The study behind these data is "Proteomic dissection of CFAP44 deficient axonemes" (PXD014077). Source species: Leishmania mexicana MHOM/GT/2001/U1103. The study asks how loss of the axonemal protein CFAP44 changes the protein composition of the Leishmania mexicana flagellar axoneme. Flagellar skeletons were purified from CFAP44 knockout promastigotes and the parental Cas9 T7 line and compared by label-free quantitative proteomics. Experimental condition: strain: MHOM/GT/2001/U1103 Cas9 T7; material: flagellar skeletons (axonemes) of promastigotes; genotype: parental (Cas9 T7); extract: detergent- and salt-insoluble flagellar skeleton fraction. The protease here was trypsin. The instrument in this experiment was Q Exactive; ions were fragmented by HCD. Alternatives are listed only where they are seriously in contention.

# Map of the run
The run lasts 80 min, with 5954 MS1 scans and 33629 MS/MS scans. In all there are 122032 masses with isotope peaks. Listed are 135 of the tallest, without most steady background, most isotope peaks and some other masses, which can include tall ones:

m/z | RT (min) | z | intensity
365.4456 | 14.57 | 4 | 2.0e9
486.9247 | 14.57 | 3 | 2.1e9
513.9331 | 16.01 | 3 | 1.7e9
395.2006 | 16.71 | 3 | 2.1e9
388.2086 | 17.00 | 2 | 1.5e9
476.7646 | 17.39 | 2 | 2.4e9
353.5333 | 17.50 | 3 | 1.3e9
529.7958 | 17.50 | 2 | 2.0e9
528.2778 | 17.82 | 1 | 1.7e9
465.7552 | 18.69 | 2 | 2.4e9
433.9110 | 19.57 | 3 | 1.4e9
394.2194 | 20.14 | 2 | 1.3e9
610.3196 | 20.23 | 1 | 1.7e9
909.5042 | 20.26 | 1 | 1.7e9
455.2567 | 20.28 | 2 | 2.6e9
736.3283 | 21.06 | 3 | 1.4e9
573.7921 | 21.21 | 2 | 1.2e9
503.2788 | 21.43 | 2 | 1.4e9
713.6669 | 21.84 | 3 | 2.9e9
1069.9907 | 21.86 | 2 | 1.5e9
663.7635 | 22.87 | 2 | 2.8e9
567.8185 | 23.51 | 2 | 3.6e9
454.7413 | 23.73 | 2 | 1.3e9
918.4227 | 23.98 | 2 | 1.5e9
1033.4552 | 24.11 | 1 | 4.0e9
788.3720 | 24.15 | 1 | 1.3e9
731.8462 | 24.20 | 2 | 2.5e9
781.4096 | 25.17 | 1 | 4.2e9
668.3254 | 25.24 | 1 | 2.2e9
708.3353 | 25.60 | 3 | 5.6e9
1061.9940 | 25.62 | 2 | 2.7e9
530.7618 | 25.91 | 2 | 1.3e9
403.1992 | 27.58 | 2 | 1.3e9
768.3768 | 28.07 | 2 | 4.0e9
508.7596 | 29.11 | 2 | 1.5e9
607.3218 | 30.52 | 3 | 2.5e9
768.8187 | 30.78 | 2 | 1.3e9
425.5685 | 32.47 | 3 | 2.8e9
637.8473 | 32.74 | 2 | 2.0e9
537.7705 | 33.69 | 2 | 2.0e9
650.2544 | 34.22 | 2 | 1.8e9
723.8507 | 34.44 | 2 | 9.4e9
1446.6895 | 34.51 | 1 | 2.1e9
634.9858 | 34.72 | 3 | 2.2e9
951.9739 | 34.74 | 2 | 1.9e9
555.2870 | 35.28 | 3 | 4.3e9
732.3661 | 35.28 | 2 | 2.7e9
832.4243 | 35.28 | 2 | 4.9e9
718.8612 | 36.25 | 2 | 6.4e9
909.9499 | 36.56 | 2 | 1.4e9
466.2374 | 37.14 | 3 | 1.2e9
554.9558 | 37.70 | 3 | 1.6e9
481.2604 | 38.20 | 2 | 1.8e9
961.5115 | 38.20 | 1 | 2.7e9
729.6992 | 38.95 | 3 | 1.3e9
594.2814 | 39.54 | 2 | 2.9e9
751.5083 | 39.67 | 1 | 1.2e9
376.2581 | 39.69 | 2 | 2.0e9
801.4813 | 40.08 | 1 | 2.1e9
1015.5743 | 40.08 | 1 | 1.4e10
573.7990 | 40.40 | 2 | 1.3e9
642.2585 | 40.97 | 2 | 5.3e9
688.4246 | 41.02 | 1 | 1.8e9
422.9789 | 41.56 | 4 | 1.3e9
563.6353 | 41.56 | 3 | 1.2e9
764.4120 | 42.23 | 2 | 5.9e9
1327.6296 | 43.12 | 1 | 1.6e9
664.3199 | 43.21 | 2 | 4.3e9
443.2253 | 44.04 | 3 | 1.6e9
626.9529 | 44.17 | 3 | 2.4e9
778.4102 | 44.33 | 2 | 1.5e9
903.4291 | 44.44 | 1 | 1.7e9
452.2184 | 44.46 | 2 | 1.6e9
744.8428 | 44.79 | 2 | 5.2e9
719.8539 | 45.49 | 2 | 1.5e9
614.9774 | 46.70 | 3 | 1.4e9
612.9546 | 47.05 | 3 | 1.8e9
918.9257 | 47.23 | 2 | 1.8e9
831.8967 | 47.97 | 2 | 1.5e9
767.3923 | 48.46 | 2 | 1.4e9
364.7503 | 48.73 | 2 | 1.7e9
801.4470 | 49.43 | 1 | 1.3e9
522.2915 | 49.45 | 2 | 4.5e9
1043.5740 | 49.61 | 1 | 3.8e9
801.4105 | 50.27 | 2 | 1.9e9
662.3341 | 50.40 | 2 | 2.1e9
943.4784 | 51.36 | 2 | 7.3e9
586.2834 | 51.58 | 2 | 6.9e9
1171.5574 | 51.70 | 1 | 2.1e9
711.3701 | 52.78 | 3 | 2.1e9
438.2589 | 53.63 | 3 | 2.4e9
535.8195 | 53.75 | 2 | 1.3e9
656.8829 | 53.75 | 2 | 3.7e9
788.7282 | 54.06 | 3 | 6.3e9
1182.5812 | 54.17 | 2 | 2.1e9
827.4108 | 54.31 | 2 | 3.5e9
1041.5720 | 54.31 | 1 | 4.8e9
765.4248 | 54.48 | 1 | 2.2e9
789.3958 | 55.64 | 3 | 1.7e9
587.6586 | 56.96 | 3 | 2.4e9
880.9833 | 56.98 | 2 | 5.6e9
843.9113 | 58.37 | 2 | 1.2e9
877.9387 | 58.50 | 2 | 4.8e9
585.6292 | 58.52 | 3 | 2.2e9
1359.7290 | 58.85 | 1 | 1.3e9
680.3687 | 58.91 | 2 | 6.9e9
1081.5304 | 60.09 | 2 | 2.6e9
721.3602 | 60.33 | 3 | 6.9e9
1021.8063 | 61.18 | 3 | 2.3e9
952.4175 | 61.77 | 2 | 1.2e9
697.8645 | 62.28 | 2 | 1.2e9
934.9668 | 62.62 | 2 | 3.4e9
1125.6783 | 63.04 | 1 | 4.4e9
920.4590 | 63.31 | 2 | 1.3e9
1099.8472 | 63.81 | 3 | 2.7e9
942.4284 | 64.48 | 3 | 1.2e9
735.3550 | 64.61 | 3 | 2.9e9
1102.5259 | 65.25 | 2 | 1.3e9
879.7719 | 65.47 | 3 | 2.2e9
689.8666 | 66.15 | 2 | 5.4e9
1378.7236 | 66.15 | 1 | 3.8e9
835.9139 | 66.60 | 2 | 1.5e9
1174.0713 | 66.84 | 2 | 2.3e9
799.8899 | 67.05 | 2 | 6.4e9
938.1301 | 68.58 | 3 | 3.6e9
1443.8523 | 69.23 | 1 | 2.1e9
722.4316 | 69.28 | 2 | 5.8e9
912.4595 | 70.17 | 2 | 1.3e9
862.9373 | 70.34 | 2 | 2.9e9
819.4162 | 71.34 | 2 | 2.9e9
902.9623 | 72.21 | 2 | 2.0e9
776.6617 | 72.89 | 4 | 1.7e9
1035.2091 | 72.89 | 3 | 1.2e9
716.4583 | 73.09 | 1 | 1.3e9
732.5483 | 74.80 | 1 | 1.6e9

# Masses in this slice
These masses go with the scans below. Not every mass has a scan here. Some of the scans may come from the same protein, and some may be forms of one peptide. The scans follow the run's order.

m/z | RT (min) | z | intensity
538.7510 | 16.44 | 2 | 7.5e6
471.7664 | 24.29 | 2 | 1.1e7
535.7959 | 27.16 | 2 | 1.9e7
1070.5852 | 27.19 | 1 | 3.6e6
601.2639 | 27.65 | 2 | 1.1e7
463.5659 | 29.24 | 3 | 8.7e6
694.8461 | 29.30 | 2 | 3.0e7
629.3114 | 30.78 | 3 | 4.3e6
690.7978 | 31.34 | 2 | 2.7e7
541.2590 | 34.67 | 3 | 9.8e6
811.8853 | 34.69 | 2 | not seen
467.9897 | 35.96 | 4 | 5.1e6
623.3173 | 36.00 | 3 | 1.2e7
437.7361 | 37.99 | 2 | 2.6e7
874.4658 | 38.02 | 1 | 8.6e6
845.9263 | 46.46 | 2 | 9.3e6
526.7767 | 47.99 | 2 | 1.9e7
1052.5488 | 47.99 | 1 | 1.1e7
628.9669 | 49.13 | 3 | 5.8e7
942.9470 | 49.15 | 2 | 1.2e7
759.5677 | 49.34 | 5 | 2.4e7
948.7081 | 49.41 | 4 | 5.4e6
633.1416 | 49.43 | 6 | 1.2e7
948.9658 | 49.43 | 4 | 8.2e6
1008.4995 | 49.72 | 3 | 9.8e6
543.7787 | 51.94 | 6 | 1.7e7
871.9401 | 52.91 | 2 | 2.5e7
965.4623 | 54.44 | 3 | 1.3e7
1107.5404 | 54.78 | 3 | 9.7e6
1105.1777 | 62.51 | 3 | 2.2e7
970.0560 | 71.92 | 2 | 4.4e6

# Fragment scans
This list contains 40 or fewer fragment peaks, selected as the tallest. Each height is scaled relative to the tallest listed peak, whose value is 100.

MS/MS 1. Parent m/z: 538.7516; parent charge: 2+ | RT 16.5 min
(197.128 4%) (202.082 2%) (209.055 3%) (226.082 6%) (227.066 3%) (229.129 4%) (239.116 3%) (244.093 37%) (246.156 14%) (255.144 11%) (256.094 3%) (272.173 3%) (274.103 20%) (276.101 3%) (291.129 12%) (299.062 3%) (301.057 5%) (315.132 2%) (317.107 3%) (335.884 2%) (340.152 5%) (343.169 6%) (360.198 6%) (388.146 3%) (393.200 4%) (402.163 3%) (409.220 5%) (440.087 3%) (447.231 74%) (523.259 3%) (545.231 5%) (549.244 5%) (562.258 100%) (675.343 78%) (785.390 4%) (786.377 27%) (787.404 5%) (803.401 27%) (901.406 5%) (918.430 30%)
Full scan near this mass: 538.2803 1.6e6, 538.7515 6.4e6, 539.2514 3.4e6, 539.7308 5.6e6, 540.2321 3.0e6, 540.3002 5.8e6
Sequences that fit:
#1 SADQIDSNAR	confident
From: Dynein heavy chain (LMXM_13_1650, E9API9)
Identified fragments:
  202.082 int. SN
  229.129 y2-NH3+
  244.093 int. DQ
  246.156 y2+
  256.094 b3-H2O+
  274.103 b3+
  315.132 int. ADQ
  317.107 int. DSN
  343.169 y3-NH3+
  360.198 y3+
  388.146 int. DSNA
  393.200 y7-H2O++
  402.163 b4+
  447.231 y4+
  545.231 y5-NH3+
  562.258 y5+
  675.343 y6+
  785.390 y7-H2O+
  786.377 y7-NH3+
  803.401 y7+
  901.406 y8-NH3+
  918.430 y8+

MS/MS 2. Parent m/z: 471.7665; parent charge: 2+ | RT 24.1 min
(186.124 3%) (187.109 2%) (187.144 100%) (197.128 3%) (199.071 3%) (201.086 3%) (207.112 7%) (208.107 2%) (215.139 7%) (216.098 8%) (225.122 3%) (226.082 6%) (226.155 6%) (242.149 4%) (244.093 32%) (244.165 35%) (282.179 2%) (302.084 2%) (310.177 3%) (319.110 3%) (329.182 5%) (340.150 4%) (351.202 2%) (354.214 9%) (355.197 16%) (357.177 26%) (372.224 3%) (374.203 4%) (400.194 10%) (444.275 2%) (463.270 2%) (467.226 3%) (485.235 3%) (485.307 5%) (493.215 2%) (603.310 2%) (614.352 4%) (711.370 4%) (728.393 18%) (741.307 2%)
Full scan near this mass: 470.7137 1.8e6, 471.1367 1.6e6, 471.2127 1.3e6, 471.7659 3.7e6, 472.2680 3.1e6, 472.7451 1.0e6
Sequences that fit:
#1 TINELQPK	confident
From: Dynein heavy chain (LMXM_13_1650, E9API9)
Identified fragments:
  187.144 a2+
  197.128 b2-H2O+
  215.139 b2+
  216.098 int. NE-CO
  226.082 int. NE-H2O
  226.155 y2-H2O+
  242.149 int. LQ
  244.093 int. NE
  244.165 y2+
  329.182 b3+
  354.214 y3-H2O+
  355.197 y3-NH3+
  357.177 int. INE
  372.224 y3+
  485.235 int. NELQ
  485.307 y4+
  614.352 y5+
  711.370 y6-NH3+
  728.393 y6+

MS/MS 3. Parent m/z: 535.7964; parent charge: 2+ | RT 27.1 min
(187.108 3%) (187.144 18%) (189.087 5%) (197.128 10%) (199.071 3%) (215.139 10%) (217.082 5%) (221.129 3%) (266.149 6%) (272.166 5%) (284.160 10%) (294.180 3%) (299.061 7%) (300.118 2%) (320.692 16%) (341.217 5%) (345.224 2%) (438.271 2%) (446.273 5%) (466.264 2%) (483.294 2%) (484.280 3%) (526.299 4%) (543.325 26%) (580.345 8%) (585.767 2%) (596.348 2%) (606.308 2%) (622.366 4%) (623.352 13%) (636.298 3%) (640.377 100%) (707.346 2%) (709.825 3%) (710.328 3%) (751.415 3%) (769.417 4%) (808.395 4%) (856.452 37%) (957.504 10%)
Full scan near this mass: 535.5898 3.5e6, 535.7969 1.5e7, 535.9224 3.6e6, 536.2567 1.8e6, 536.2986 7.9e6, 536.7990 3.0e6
Sequences that fit:
#1 LTSEPPTGIR	confident
From: Dynein heavy chain (LMXM_13_1650, E9API9)
Identified fragments:
  187.144 a2+
  189.087 int. TS
  197.128 b2-H2O+
  199.071 int. SE-H2O
  215.139 b2+
  217.082 int. SE
  272.166 y5++
  284.160 b3-H2O+
  320.692 y6++
  345.224 y3+
  446.273 y4+
  466.264 int. PPTGI
  526.299 y5-NH3+
  543.325 y5+
  622.366 y6-H2O+
  623.352 y6-NH3+
  640.377 y6+
  751.415 y7-H2O+
  769.417 y7+
  856.452 y8+
  957.504 y9+

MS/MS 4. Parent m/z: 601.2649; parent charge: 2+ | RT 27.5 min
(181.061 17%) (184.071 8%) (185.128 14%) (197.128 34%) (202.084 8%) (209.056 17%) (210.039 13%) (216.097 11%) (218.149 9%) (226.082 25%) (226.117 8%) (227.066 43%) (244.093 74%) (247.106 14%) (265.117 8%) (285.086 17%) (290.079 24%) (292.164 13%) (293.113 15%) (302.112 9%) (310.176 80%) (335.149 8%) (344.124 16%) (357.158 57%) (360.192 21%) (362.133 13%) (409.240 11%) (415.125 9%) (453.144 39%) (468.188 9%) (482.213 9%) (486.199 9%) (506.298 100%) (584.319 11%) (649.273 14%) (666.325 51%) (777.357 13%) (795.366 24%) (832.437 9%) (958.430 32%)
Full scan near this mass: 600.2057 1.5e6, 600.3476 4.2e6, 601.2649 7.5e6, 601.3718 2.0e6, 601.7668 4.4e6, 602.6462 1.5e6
Sequences that fit:
#1 DQYEC(cam)PVYK	confident
From: Dynein heavy chain (LMXM_13_1650, E9API9)
Identified fragments:
  197.128 int. PV
  216.097 a2+
  226.082 b2-H2O+
  227.066 b2-NH3+
  244.093 b2+
  265.117 int. YE-CO
  290.079 int. EC(cam)
  292.164 y2-H2O+
  293.113 int. YE
  310.176 y2+
  357.158 int. C(cam)PV
  360.192 int. PVY
  409.240 y3+
  453.144 int. YEC(cam)
  486.199 int. EC(cam)PV
  506.298 y4+
  666.325 y5+
  777.357 y6-H2O+
  795.366 y6+
  958.430 y7+

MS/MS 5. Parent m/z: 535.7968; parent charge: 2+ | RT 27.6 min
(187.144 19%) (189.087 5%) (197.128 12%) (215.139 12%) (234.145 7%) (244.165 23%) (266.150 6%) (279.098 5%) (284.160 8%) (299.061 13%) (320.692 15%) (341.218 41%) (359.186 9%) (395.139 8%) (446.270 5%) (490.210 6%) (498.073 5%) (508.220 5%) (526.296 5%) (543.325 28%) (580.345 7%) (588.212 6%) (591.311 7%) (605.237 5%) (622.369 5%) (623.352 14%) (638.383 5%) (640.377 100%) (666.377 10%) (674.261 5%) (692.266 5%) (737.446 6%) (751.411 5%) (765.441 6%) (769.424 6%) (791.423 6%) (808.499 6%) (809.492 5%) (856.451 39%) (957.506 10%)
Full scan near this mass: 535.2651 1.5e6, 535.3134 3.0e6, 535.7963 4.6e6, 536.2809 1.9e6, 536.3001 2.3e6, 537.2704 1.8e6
The same precursor as scan 3 and at about the same time. Recurring here: scan 3's b2+, y4+, y5+, y6+, y6++, y7+, y8+ and y9+.
Sequences that fit:
#1 LTSEPPTGIR	confident
From: Dynein heavy chain (LMXM_13_1650, E9API9)
Identified fragments:
  187.144 a2+
  189.087 int. TS
  197.128 b2-H2O+
  215.139 b2+
  284.160 b3-H2O+
  320.692 y6++
  446.270 y4+
  526.296 y5-NH3+
  543.325 y5+
  622.369 y6-H2O+
  623.352 y6-NH3+
  640.377 y6+
  751.411 y7-H2O+
  769.424 y7+
  856.451 y8+
  957.506 y9+

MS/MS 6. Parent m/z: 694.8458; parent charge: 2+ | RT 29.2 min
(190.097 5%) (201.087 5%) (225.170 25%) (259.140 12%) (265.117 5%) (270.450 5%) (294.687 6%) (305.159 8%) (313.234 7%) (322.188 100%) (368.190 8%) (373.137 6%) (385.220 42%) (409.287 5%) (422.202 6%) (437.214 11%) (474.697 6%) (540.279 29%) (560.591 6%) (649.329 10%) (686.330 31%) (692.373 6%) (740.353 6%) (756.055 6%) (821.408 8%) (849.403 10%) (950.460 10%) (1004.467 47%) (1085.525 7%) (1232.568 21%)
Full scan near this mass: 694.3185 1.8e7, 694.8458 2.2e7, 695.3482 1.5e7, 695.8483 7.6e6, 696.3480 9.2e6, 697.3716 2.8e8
Sequences that fit:
#1 RLDTYAETYTR	confident
From: Dynein heavy chain (LMXM_13_1650, E9API9)
Identified fragments:
  201.087 int. AE
  259.140 y2-NH3+
  265.117 int. TY
  368.190 b3-NH3+
  385.220 b3+
  422.202 y3-NH3+
  540.279 y4+
  649.329 b5+
  686.330 parent-NH3++
  740.353 y6+
  821.408 a7+
  849.403 b7+
  950.460 b8+
  1004.467 y8+
  1232.568 y10+

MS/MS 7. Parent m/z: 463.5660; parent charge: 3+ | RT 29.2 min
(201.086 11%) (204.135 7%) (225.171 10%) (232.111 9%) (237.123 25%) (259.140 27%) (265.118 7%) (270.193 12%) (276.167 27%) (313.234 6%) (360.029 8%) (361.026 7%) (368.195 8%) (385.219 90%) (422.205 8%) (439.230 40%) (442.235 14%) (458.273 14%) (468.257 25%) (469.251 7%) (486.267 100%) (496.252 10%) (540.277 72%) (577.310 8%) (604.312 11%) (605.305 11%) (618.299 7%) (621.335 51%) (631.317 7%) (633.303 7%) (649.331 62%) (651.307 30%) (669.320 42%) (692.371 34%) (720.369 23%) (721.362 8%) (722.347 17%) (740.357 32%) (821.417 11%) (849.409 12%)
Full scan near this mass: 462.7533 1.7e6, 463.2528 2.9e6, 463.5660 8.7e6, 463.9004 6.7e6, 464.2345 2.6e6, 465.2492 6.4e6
The same neutral mass as scan 6, in a different charge state and at about the same time. Recurring here: that scan's b3+, b5+, b7+, y4+ and y6+.
Sequences that fit:
#1 RLDTYAETYTR	confident
From: Dynein heavy chain (LMXM_13_1650, E9API9)
Identified fragments:
  201.086 int. AE
  237.123 int. TY-CO
  259.140 y2-NH3+
  265.118 int. TY
  270.193 b2+
  276.167 y2+
  368.195 b3-NH3+
  385.219 b3+
  422.205 y3-NH3+
  439.230 y3+
  458.273 a4+
  468.257 b4-H2O+
  486.267 b4+
  540.277 y4+
  621.335 a5+
  631.317 b5-H2O+
  649.331 b5+
  651.307 y5-H2O+
  669.320 y5+
  692.371 a6+
  720.369 b6+
  722.347 y6-H2O+
  740.357 y6+
  821.417 a7+
  849.409 b7+

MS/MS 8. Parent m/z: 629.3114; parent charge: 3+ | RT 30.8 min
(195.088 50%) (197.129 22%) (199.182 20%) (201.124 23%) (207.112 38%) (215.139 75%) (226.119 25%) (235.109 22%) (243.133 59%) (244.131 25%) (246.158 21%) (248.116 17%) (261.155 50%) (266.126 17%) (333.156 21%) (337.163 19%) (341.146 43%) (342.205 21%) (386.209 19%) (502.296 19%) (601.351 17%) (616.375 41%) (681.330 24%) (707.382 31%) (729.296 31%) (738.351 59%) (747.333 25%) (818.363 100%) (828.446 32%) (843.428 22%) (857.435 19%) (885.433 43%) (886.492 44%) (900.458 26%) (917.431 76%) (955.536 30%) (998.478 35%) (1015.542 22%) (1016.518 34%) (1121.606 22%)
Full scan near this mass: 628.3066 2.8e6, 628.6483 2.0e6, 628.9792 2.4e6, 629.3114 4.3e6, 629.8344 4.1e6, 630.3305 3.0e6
Sequences that fit:
#1 KHSGGDM(ox)LSPQDIVQQK as its M+2 isotope	unlikely
#2 KHSGGDM(ox)LSPQ(deam)DIVQQK as its M+1 isotope	unlikely
From: Dynein heavy chain (LMXM_13_1650, E9API9), if the peptide is right
Identified fragments for the first candidate:
  386.209 y3-NH3+
  502.296 y4+
  729.296 b7+
  955.536 y8+

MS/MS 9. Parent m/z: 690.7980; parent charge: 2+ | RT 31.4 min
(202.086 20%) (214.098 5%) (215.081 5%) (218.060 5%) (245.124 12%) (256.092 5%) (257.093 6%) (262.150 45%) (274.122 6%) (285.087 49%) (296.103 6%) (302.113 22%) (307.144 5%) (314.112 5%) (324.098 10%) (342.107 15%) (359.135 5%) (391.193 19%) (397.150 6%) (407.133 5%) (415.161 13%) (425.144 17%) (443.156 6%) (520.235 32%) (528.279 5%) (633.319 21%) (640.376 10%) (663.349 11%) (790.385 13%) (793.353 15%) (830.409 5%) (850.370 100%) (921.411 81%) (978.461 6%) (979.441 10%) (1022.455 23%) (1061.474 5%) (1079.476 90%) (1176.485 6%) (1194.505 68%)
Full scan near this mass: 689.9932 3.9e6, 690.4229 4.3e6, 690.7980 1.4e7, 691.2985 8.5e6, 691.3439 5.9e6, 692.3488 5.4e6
Sequences that fit:
#1 WDGTAGC(cam)IEESR	confident
From: Dynein heavy chain (LMXM_13_1650, E9API9)
Identified fragments:
  218.060 int. GC(cam)
  245.124 y2-NH3+
  262.150 y2+
  274.122 a2+
  302.113 b2+
  359.135 b3+
  391.193 y3+
  520.235 y4+
  633.319 y5+
  793.353 y6+
  850.370 y7+
  921.411 y8+
  1022.455 y9+
  1061.474 y10-H2O+
  1079.476 y10+
  1176.485 y11-H2O+
  1194.505 y11+

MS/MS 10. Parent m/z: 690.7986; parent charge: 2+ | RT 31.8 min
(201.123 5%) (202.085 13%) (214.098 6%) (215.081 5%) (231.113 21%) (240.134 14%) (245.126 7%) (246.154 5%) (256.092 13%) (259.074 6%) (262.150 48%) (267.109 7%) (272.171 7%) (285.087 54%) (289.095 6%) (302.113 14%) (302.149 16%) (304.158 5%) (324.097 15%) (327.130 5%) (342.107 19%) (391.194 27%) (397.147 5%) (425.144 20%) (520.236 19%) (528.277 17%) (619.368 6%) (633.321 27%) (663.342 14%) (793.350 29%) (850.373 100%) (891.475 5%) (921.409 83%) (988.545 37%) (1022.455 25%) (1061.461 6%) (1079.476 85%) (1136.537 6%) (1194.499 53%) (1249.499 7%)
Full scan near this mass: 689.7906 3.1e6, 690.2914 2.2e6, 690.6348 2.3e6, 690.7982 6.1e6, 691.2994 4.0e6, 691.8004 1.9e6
The same precursor as scan 9 and at about the same time. The peaks in common include scan 9's y4+, y5+, y6+, y7+, y8+, y9+, y10+ and y11+.
Sequences that fit:
#1 WDGTAGC(cam)IEESR	confident
From: Dynein heavy chain (LMXM_13_1650, E9API9)
Identified fragments:
  245.126 y2-NH3+
  262.150 y2+
  289.095 int. AGC(cam)
  302.113 b2+
  391.194 y3+
  520.236 y4+
  633.321 y5+
  793.350 y6+
  850.373 y7+
  921.409 y8+
  1022.455 y9+
  1061.461 y10-H2O+
  1079.476 y10+
  1194.499 y11+

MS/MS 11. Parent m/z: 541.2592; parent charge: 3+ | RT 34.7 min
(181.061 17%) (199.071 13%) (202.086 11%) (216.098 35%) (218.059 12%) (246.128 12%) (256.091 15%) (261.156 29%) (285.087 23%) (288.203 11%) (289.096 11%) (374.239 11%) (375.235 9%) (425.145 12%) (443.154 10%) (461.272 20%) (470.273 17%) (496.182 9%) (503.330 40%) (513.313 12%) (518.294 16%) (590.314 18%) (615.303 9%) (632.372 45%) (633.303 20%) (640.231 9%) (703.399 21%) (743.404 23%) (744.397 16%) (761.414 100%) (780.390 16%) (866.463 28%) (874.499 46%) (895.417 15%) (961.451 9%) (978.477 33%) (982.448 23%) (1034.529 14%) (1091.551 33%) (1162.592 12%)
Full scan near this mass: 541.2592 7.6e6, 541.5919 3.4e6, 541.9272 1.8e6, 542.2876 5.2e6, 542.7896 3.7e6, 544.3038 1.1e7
Against scan 10, this peptide measures about 241.17 Da heavier. Shifted by that mass: that scan's y2+ to 503.330 (y4+ here), y3+ to 632.372 (y5+ here), y4+ to 761.414 (y6+ here), y5+ to 874.499 (y7+ here), y6+ to 1034.529 (y8+ here).
Sequences that fit:
#1 WDGTAGC(cam)IEESRLK	confident
From: Dynein heavy chain (LMXM_13_1650, E9API9)
Identified fragments:
  289.096 int. AGC(cam)
  503.330 y4+
  632.372 y5+
  743.404 y6-H2O+
  761.414 y6+
  874.499 y7+
  1034.529 y8+
  1091.551 y9+
  1162.592 y10+

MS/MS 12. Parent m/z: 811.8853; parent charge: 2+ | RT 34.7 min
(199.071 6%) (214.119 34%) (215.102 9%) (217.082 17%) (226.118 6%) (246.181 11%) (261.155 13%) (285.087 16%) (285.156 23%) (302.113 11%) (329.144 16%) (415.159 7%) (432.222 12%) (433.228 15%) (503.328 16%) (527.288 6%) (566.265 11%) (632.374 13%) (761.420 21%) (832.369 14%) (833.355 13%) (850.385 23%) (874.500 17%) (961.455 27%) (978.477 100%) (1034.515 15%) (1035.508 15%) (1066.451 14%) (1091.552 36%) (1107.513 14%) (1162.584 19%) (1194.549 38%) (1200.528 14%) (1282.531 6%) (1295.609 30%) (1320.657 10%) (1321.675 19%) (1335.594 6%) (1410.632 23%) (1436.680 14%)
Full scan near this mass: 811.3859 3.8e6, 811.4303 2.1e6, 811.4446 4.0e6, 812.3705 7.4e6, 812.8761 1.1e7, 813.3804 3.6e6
Sequences that fit:
#1 WDGTAGC(cam)IEESRLK as its M+1 isotope	confident
From: Dynein heavy chain (LMXM_13_1650, E9API9)
Identified fragments:
  302.113 b2+
  503.328 y4+
  632.374 y5+
  761.420 y6+
  874.500 y7+
  1034.515 y8+
  1091.552 y9+
  1162.584 y10+
  1320.657 y12+

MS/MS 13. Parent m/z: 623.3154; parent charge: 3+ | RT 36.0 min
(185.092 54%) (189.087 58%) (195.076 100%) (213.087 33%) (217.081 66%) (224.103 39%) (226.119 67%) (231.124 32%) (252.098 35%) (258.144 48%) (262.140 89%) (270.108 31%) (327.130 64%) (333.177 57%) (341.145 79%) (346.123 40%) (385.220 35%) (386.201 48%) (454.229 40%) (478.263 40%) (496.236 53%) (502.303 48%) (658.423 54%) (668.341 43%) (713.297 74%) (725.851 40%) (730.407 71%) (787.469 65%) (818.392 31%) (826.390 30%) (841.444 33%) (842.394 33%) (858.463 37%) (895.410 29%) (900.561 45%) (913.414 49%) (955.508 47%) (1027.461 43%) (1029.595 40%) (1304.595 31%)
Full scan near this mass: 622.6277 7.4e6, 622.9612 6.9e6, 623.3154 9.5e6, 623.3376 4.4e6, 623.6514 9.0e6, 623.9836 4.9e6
Sequences that fit:
#1 KHSGGDMLSPQDIVQQK	probable
From: Dynein heavy chain (LMXM_13_1650, E9API9)
Identified fragments:
  258.144 y2-NH3+
  341.145 int. PQD
  385.220 y3-H2O+
  386.201 y3-NH3+
  454.229 int. PQDI
  478.263 y8++
  502.303 y4+
  713.297 b7+
  730.407 y6+
  826.390 b8+
  841.444 y7-NH3+
  858.463 y7+
  895.410 b9-H2O+
  913.414 b9+
  955.508 y8+

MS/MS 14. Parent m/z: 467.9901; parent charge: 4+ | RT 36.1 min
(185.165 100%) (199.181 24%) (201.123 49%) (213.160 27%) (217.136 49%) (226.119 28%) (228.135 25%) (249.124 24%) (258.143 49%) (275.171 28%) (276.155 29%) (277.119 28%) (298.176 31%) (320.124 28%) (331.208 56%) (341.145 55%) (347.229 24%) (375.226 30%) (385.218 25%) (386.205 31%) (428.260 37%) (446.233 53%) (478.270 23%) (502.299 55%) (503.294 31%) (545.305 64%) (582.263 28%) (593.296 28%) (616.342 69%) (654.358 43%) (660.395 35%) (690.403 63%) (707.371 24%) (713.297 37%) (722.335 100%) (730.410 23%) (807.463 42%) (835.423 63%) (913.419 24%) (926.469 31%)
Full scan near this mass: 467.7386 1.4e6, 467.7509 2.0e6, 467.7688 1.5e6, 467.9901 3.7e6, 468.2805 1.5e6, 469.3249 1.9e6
Sequences that fit:
#1 KHSGGDMLSPQDIVQQK as its M+1 isotope	probable
From: Dynein heavy chain (LMXM_13_1650, E9API9)
Identified fragments:
  258.143 y2-NH3+
  275.171 y2+
  385.218 y3-H2O+
  386.205 y3-NH3+
  502.299 y4+
  582.263 b6+
  713.297 b7+
  730.410 y6+
  913.419 b9+

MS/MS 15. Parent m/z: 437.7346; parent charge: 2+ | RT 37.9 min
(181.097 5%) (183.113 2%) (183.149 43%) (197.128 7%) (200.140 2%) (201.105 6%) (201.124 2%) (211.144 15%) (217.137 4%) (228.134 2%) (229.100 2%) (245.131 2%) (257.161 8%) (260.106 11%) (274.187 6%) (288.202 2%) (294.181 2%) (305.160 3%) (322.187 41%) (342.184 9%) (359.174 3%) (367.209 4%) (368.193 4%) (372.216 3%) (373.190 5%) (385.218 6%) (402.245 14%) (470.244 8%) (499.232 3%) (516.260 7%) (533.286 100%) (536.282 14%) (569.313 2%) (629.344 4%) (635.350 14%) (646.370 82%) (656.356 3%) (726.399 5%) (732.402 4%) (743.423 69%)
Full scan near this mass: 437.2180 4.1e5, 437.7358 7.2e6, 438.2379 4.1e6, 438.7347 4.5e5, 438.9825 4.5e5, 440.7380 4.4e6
Sequences that fit:
#1 MPIMQVR	confident
From: Dynein heavy chain (LMXM_13_1650, E9API9)
Identified fragments:
  183.149 int. PI-CO
  200.140 int. QV-CO
  201.105 a2+
  211.144 int. PI
  217.137 int. IM-CO
  228.134 int. QV
  229.100 b2+
  245.131 int. IM
  257.161 y2-NH3+
  260.106 int. MQ
  274.187 y2+
  342.184 b3+
  359.174 int. MQV
  372.216 y6++
  373.190 int. IMQ
  385.218 y3-NH3+
  402.245 y3+
  470.244 int. PIMQ
  516.260 y4-NH3+
  533.286 y4+
  569.313 int. PIMQV
  629.344 y5-NH3+
  646.370 y5+
  726.399 y6-NH3+
  743.423 y6+

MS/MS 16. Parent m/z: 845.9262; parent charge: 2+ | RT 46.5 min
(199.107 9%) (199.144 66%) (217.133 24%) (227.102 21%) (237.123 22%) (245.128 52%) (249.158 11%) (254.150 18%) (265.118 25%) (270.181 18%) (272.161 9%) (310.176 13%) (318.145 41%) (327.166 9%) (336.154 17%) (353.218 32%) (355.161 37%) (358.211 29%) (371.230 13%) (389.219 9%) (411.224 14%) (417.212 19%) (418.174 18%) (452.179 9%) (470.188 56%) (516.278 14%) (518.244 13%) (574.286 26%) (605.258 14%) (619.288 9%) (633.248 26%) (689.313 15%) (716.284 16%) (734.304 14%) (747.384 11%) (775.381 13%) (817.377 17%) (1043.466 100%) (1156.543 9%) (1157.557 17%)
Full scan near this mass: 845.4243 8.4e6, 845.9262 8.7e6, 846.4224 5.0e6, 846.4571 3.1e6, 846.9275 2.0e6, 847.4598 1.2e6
Sequences that fit: unassigned

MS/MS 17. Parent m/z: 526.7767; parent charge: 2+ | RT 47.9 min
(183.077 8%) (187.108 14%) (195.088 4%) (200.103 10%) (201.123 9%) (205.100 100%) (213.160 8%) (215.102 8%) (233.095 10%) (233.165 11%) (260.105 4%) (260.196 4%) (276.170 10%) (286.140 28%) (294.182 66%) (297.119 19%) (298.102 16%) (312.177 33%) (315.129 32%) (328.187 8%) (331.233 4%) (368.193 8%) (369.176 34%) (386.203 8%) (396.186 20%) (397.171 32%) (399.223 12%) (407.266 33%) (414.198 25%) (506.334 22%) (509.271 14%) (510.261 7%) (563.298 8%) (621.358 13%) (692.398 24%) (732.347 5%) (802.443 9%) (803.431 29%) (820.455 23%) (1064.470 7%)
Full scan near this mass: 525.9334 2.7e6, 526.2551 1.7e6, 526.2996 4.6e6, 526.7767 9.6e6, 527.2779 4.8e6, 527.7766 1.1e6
Sequences that fit:
#1 TMQADVLFK	confident
From: Dynein heavy chain (LMXM_13_1650, E9API9)
Identified fragments:
  187.108 int. DV-CO
  200.103 int. QA
  205.100 a2+
  213.160 int. VL
  215.102 int. DV
  233.095 b2+
  260.105 int. MQ
  276.170 y2-H2O+
  286.140 int. ADV
  294.182 y2+
  315.129 int. QAD
  328.187 int. DVL
  399.223 int. ADVL
  407.266 y3+
  414.198 int. QADV
  506.334 y4+
  621.358 y5+
  692.398 y6+
  802.443 y7-H2O+
  803.431 y7-NH3+
  820.455 y7+

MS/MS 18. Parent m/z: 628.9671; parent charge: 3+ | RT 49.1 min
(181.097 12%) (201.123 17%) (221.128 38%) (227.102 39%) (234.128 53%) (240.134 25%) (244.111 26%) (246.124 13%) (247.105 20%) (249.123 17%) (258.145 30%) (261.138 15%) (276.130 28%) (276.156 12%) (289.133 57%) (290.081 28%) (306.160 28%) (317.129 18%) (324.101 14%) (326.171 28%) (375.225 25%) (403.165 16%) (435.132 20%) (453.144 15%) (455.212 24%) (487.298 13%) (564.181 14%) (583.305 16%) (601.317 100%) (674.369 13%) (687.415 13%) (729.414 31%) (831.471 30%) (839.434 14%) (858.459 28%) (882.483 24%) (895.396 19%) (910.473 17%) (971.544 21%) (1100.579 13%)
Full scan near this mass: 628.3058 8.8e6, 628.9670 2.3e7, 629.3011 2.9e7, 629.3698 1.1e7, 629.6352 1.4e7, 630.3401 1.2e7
Sequences that fit:
#1 WFQYC(cam)ELEKPEVEK	confident
From: Dynein heavy chain (LMXM_13_1650, E9API9)
Identified fragments:
  258.145 y2-H2O+
  276.156 y2+
  306.160 a2+
  326.171 int. PEV
  375.225 y3+
  403.165 int. C(cam)EL
  435.132 int. YC(cam)E-H2O
  453.144 int. YC(cam)E
  455.212 int. PEVE
  583.305 y5-H2O+
  601.317 y5+
  729.414 y6+
  858.459 y7+
  971.544 y8+
  1100.579 y9+

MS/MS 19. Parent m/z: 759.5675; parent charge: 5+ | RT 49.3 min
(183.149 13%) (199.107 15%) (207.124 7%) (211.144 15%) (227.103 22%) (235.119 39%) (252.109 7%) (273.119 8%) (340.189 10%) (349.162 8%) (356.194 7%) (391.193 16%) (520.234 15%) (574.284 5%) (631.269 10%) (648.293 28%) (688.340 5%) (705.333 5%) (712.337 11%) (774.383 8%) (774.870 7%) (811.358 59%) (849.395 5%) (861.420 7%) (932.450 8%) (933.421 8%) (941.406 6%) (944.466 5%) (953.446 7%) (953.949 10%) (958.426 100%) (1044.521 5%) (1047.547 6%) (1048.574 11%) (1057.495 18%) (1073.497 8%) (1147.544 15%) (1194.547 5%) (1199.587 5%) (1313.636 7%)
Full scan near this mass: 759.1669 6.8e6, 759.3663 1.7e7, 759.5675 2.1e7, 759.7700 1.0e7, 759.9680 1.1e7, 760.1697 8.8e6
Sequences that fit:
#1 LPEPHNLQDLSERLEDDRSPQQHVFYQESER as its M+2 isotope	probable
From: Dynein heavy chain (LMXM_13_1650, E9API9)
Identified fragments:
  183.149 a2+
  199.107 int. PE-CO
  207.124 int. PH-CO
  211.144 b2+
  227.103 int. PE
  235.119 int. PH
  252.109 y4-NH3++
  340.189 b3+
  349.162 int. PHN
  356.194 int. NLQ
  391.193 y3+
  520.234 y4+
  631.269 y5-NH3+
  648.293 y5+
  688.340 b6+
  705.333 int. PHNLQD
  811.358 y6+
  941.406 y7-NH3+
  953.446 y15++
  953.949 y15++ M+1
  958.426 y7+
  1044.521 b9+
  1057.495 y8+
  1073.497 y26+++
  1194.547 y9+

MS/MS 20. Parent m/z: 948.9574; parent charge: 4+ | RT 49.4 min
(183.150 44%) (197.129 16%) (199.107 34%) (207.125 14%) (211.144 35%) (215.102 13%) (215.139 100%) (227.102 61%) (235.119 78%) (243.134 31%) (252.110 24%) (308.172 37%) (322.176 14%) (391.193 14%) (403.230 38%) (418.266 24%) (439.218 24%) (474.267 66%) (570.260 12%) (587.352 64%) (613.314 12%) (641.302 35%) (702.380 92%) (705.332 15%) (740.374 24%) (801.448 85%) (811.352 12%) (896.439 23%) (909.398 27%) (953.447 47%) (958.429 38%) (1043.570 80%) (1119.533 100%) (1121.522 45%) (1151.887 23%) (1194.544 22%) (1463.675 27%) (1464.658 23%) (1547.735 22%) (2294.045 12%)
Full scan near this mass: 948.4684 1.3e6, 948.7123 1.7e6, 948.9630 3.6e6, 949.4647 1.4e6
Sequences that fit:
#1 LPEPHNLQDLSERLEDDRSPQQHVFYQESER as its M+1 isotope	possible
From: Dynein heavy chain (LMXM_13_1650, E9API9), if the peptide is right
Identified fragments:
  183.150 a2+
  211.144 b2+
  252.110 y4-NH3++
  322.176 b3-H2O+
  391.193 y3+
  811.352 y6+
  953.447 y15++
  958.429 y7+
  1194.544 y9+
  1547.735 y12+

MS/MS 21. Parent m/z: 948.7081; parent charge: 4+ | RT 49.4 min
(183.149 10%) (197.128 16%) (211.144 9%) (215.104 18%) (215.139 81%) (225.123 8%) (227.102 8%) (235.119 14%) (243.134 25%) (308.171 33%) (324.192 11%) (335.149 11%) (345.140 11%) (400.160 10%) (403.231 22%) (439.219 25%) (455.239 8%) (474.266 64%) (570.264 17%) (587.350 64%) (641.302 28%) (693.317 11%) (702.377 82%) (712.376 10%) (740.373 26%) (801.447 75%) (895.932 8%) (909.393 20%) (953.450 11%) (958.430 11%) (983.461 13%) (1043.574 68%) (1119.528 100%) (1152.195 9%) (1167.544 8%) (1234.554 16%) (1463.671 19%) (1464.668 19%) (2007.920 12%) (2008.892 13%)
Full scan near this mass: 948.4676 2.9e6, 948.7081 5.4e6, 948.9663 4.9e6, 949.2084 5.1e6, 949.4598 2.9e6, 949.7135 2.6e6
Sequences that fit:
#1 LPEPHNLQDLSERLEDDRSPQQHVFYQESER	possible
From: Dynein heavy chain (LMXM_13_1650, E9API9), if the peptide is right
Identified fragments:
  183.149 a2+
  211.144 b2+
  895.932 y14++
  953.450 y15++
  958.430 y7+

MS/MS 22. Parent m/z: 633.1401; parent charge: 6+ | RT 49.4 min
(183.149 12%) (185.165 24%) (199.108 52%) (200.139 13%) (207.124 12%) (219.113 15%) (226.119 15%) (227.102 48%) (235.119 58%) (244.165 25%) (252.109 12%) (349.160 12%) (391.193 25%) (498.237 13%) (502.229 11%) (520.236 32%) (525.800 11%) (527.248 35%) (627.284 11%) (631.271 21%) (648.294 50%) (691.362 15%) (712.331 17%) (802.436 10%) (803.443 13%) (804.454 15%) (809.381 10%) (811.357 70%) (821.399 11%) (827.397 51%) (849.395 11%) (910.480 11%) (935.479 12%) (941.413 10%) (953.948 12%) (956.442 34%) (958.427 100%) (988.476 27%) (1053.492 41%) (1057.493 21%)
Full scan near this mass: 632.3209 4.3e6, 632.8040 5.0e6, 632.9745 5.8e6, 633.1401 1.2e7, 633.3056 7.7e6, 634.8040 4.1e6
Sequences that fit:
#1 LPEPHNLQDLSERLEDDRSPQQHVFYQESER as its M+2 isotope	possible
#2 LPEPHN(deam)LQDLSERLEDDRSPQQHVFYQESER as its M+1 isotope	unlikely
From: Dynein heavy chain (LMXM_13_1650, E9API9), if the peptide is right
Identified fragments for the first candidate:
  183.149 a2+
  252.109 y4-NH3++
  349.160 int. PHN
  391.193 y3+
  502.229 y4-H2O+
  520.236 y4+
  631.271 y5-NH3+
  648.294 y5+
  811.357 y6+
  958.427 y7+
  1057.493 y8+

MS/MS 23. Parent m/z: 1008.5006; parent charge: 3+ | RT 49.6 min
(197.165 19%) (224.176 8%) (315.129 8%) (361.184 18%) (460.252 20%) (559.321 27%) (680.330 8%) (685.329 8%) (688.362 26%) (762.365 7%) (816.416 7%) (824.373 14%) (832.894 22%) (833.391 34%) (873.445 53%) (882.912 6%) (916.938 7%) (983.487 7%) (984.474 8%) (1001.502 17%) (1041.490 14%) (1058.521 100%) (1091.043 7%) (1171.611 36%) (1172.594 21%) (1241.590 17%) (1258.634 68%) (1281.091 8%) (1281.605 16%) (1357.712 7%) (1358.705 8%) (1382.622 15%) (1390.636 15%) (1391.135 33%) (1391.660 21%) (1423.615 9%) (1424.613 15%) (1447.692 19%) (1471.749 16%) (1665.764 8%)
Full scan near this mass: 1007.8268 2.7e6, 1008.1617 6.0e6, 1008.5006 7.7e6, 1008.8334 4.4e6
Sequences that fit:
#1 KLGYTYDREN(deam)FYNVSLGQGQEVVADR as its M+1 isotope	probable
#2 KLGYTYDRENFYNVSLGQGQEVVADR as its M+2 isotope	unlikely
From: Dynein heavy chain (LMXM_13_1650, E9API9)
Identified fragments for the first candidate:
  224.176 b2-H2O+
  315.129 int. GQE
  361.184 y3+
  460.252 y4+
  559.321 y5+
  688.362 y6+
  816.416 y7+
  824.373 b7-NH3+
  833.391 b13++
  873.445 y8+
  882.912 b14++
  983.487 y9-H2O+
  984.474 y9-NH3+
  1001.502 y9+
  1041.490 y10-NH3+
  1058.521 y10+
  1171.611 y11+
  1241.590 b10+
  1258.634 y12+
  1281.091 y22++
  1357.712 y13+
  1358.705 y13+ M+1
  1382.622 y24-NH3++
  1391.135 y24++
  1447.692 y25++
  1471.749 y14+
  1665.764 b13+

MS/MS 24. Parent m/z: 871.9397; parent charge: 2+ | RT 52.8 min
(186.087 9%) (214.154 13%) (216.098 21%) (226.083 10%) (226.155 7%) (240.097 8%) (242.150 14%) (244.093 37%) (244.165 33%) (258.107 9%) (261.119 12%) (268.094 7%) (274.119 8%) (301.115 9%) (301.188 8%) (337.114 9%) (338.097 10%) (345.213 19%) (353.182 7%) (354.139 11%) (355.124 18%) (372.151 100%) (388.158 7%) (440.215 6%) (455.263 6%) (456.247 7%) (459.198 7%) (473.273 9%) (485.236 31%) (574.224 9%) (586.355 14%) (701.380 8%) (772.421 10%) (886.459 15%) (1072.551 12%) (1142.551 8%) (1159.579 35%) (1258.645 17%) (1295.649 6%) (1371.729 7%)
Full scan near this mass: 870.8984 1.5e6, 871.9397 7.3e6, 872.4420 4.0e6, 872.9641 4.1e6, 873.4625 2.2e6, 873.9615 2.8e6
Sequences that fit:
#1 NEQLVSWNADLQTPK	confident
From: Dynein heavy chain (LMXM_13_1650, E9API9)
Identified fragments:
  186.087 int. NA
  214.154 int. QL-CO
  216.098 a2+
  226.083 b2-H2O+
  226.155 y2-H2O+
  240.097 int. EQ-H2O
  242.150 int. QL
  244.093 b2+
  244.165 y2+
  258.107 int. EQ
  274.119 int. SW
  301.115 int. NAD
  345.213 y3+
  354.139 b3-H2O+
  355.124 b3-NH3+
  372.151 b3+
  455.263 y4-H2O+
  456.247 y4-NH3+
  459.198 int. SWNA
  473.273 y4+
  485.236 b4+
  586.355 y5+
  701.380 y6+
  772.421 y7+
  886.459 y8+
  1072.551 y9+
  1142.551 y10-NH3+
  1159.579 y10+
  1258.645 y11+
  1371.729 y12+

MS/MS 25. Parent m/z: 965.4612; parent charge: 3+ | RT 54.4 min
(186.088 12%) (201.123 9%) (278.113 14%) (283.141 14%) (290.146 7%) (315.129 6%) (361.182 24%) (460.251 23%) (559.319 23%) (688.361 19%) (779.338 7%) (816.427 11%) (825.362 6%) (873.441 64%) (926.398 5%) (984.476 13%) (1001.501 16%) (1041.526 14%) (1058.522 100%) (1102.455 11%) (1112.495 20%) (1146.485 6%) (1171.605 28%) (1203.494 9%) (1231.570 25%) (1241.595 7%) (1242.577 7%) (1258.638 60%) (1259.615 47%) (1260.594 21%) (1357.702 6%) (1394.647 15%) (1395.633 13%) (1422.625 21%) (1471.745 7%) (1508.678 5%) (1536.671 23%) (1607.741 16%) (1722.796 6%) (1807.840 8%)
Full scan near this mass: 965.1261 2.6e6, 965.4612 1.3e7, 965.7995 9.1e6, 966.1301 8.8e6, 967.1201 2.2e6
Sequences that fit:
#1 LGYTYDRENFYNVSLGQGQEVVADR as its M+1 isotope	confident
From: Dynein heavy chain (LMXM_13_1650, E9API9)
Identified fragments:
  186.088 int. GQ
  201.123 int. SL
  278.113 int. YN
  290.146 y2+
  315.129 int. GQE
  361.182 y3+
  460.251 y4+
  559.319 y5+
  688.361 y6+
  816.427 y7+
  873.441 y8+
  984.476 y9-NH3+
  1001.501 y9+
  1058.522 y10+
  1112.495 b9+
  1171.605 y11+
  1258.638 y12+
  1357.702 y13+
  1422.625 b11+
  1471.745 y14+
  1508.678 a12+
  1536.671 b12+

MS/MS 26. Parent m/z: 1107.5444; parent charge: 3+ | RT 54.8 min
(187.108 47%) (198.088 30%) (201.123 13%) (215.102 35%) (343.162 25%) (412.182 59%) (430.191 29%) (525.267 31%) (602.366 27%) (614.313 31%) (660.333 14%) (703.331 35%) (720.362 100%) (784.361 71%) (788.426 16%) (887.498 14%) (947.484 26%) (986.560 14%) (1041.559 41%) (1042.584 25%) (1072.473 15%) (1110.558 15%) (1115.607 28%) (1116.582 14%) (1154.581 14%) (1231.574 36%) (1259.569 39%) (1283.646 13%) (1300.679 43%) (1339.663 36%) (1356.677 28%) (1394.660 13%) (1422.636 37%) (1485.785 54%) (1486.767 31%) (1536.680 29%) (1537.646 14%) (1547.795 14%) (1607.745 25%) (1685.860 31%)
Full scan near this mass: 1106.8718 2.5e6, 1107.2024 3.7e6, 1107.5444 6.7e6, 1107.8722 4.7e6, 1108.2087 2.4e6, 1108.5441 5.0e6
Sequences that fit:
#1 LGYTYDRENFYNVSLGQGQEVVADRALDK	probable
From: Dynein heavy chain (LMXM_13_1650, E9API9)
Identified fragments:
  602.366 y5+
  788.426 y7+
  887.498 y8+
  986.560 y9+
  1115.607 y10+
  1231.574 a10+
  1259.569 b10+
  1283.646 y12-NH3+
  1300.679 y12+
  1422.636 b11+
  1485.785 y14+
  1536.680 b12+
  1685.860 y16+

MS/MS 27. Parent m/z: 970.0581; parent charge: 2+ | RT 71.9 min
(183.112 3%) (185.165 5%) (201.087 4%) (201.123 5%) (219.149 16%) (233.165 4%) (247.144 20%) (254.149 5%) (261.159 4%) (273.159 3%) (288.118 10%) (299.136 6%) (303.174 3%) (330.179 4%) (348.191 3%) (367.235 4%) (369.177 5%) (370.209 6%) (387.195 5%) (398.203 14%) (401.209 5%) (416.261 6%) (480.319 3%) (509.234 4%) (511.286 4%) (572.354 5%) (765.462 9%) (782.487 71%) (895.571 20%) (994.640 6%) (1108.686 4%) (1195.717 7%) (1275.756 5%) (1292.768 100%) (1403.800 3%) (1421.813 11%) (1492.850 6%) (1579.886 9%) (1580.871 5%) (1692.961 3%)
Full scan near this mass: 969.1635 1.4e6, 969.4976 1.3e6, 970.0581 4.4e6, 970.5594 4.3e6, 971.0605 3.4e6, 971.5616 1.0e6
Sequences that fit:
#1 VFLSAEPSNVIPIGVLQR	confident
From: Dynein heavy chain (LMXM_13_1650, E9API9)
Identified fragments:
  183.112 int. LS-H2O
  201.087 int. AE
  201.123 int. LS
  219.149 a2+
  233.165 int. FL-CO
  247.144 b2+
  261.159 int. FL
  288.118 int. SAE
  299.136 int. PSN
  303.174 y2+
  330.179 int. FLS-H2O
  348.191 int. FLS
  367.235 int. PIGV
  398.203 int. PSNV
  416.261 y3+
  480.319 int. PIGVL
  511.286 int. PSNVI
  572.354 y5+
  765.462 y7-NH3+
  782.487 y7+
  895.571 y8+
  994.640 y9+
  1108.686 y10+
  1195.717 y11+
  1292.768 y12+
  1403.800 y13-H2O+
  1421.813 y13+
  1492.850 y14+
  1579.886 y15+
  1692.961 y16+

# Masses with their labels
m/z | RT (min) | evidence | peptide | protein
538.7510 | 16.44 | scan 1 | SADQIDSNAR | Dynein heavy chain (E9API9)
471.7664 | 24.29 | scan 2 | TINELQPK | Dynein heavy chain (E9API9)
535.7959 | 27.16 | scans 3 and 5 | LTSEPPTGIR | Dynein heavy chain (E9API9)
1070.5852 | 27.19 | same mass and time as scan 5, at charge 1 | LTSEPPTGIR | Dynein heavy chain (E9API9)
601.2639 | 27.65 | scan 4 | DQYEC(cam)PVYK | Dynein heavy chain (E9API9)
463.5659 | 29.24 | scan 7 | RLDTYAETYTR | Dynein heavy chain (E9API9)
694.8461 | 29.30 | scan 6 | RLDTYAETYTR | Dynein heavy chain (E9API9)
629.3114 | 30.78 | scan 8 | KHSGGDM(ox)LSPQDIVQQK as its M+2 isotope (only a guess) | Dynein heavy chain (E9API9), if the peptide is right
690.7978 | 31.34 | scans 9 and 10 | WDGTAGC(cam)IEESR | Dynein heavy chain (E9API9)
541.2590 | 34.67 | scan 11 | WDGTAGC(cam)IEESRLK | Dynein heavy chain (E9API9)
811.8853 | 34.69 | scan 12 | WDGTAGC(cam)IEESRLK as its M+1 isotope | Dynein heavy chain (E9API9)
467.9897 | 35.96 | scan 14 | KHSGGDMLSPQDIVQQK as its M+1 isotope | Dynein heavy chain (E9API9)
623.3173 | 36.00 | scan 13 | KHSGGDMLSPQDIVQQK | Dynein heavy chain (E9API9)
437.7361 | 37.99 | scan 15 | MPIMQVR | Dynein heavy chain (E9API9)
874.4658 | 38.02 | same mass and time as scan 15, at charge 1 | MPIMQVR | Dynein heavy chain (E9API9)
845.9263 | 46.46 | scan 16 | unknown | -
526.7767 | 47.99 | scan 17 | TMQADVLFK | Dynein heavy chain (E9API9)
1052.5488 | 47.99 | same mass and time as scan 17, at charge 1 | TMQADVLFK | Dynein heavy chain (E9API9)
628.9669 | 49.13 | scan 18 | WFQYC(cam)ELEKPEVEK | Dynein heavy chain (E9API9)
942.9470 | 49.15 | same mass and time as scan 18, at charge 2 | WFQYC(cam)ELEKPEVEK | Dynein heavy chain (E9API9)
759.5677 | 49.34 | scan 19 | LPEPHNLQDLSERLEDDRSPQQHVFYQESER as its M+2 isotope | Dynein heavy chain (E9API9)
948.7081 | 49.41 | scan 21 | LPEPHNLQDLSERLEDDRSPQQHVFYQESER (uncertain) | Dynein heavy chain (E9API9), if the peptide is right
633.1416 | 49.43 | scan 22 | LPEPHNLQDLSERLEDDRSPQQHVFYQESER as its M+2 isotope (only a guess) | Dynein heavy chain (E9API9), if the peptide is right
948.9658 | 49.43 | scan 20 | LPEPHNLQDLSERLEDDRSPQQHVFYQESER as its M+1 isotope (uncertain) | Dynein heavy chain (E9API9), if the peptide is right
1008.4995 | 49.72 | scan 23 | KLGYTYDREN(deam)FYNVSLGQGQEVVADR as its M+1 isotope | Dynein heavy chain (E9API9)
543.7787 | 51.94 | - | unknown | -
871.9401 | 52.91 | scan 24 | NEQLVSWNADLQTPK | Dynein heavy chain (E9API9)
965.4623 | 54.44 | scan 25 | LGYTYDRENFYNVSLGQGQEVVADR as its M+1 isotope | Dynein heavy chain (E9API9)
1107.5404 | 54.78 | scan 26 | LGYTYDRENFYNVSLGQGQEVVADRALDK | Dynein heavy chain (E9API9)
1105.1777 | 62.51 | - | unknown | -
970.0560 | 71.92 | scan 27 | VFLSAEPSNVIPIGVLQR | Dynein heavy chain (E9API9)

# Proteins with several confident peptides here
- Scans 1, 2, 3, 4, 5, 6, 7, 9, 10, 11, 12, 13, 14, 15, 17, 18, 19, 23, 24, 25, 26 and 27: 17 peptides of Dynein heavy chain (LMXM_13_1650, E9API9). These scans cover residues 3913-3926, 4008-4037, 4063-4073, 4172-4189, 4193-4202, 4369-4402, 4410-4440, 4507-4521, 4563-4572, 4587-4600, 4606-4612 and 4623-4631 of its 4667 residues. Scans 8, 20, 21 and 22 may belong here too.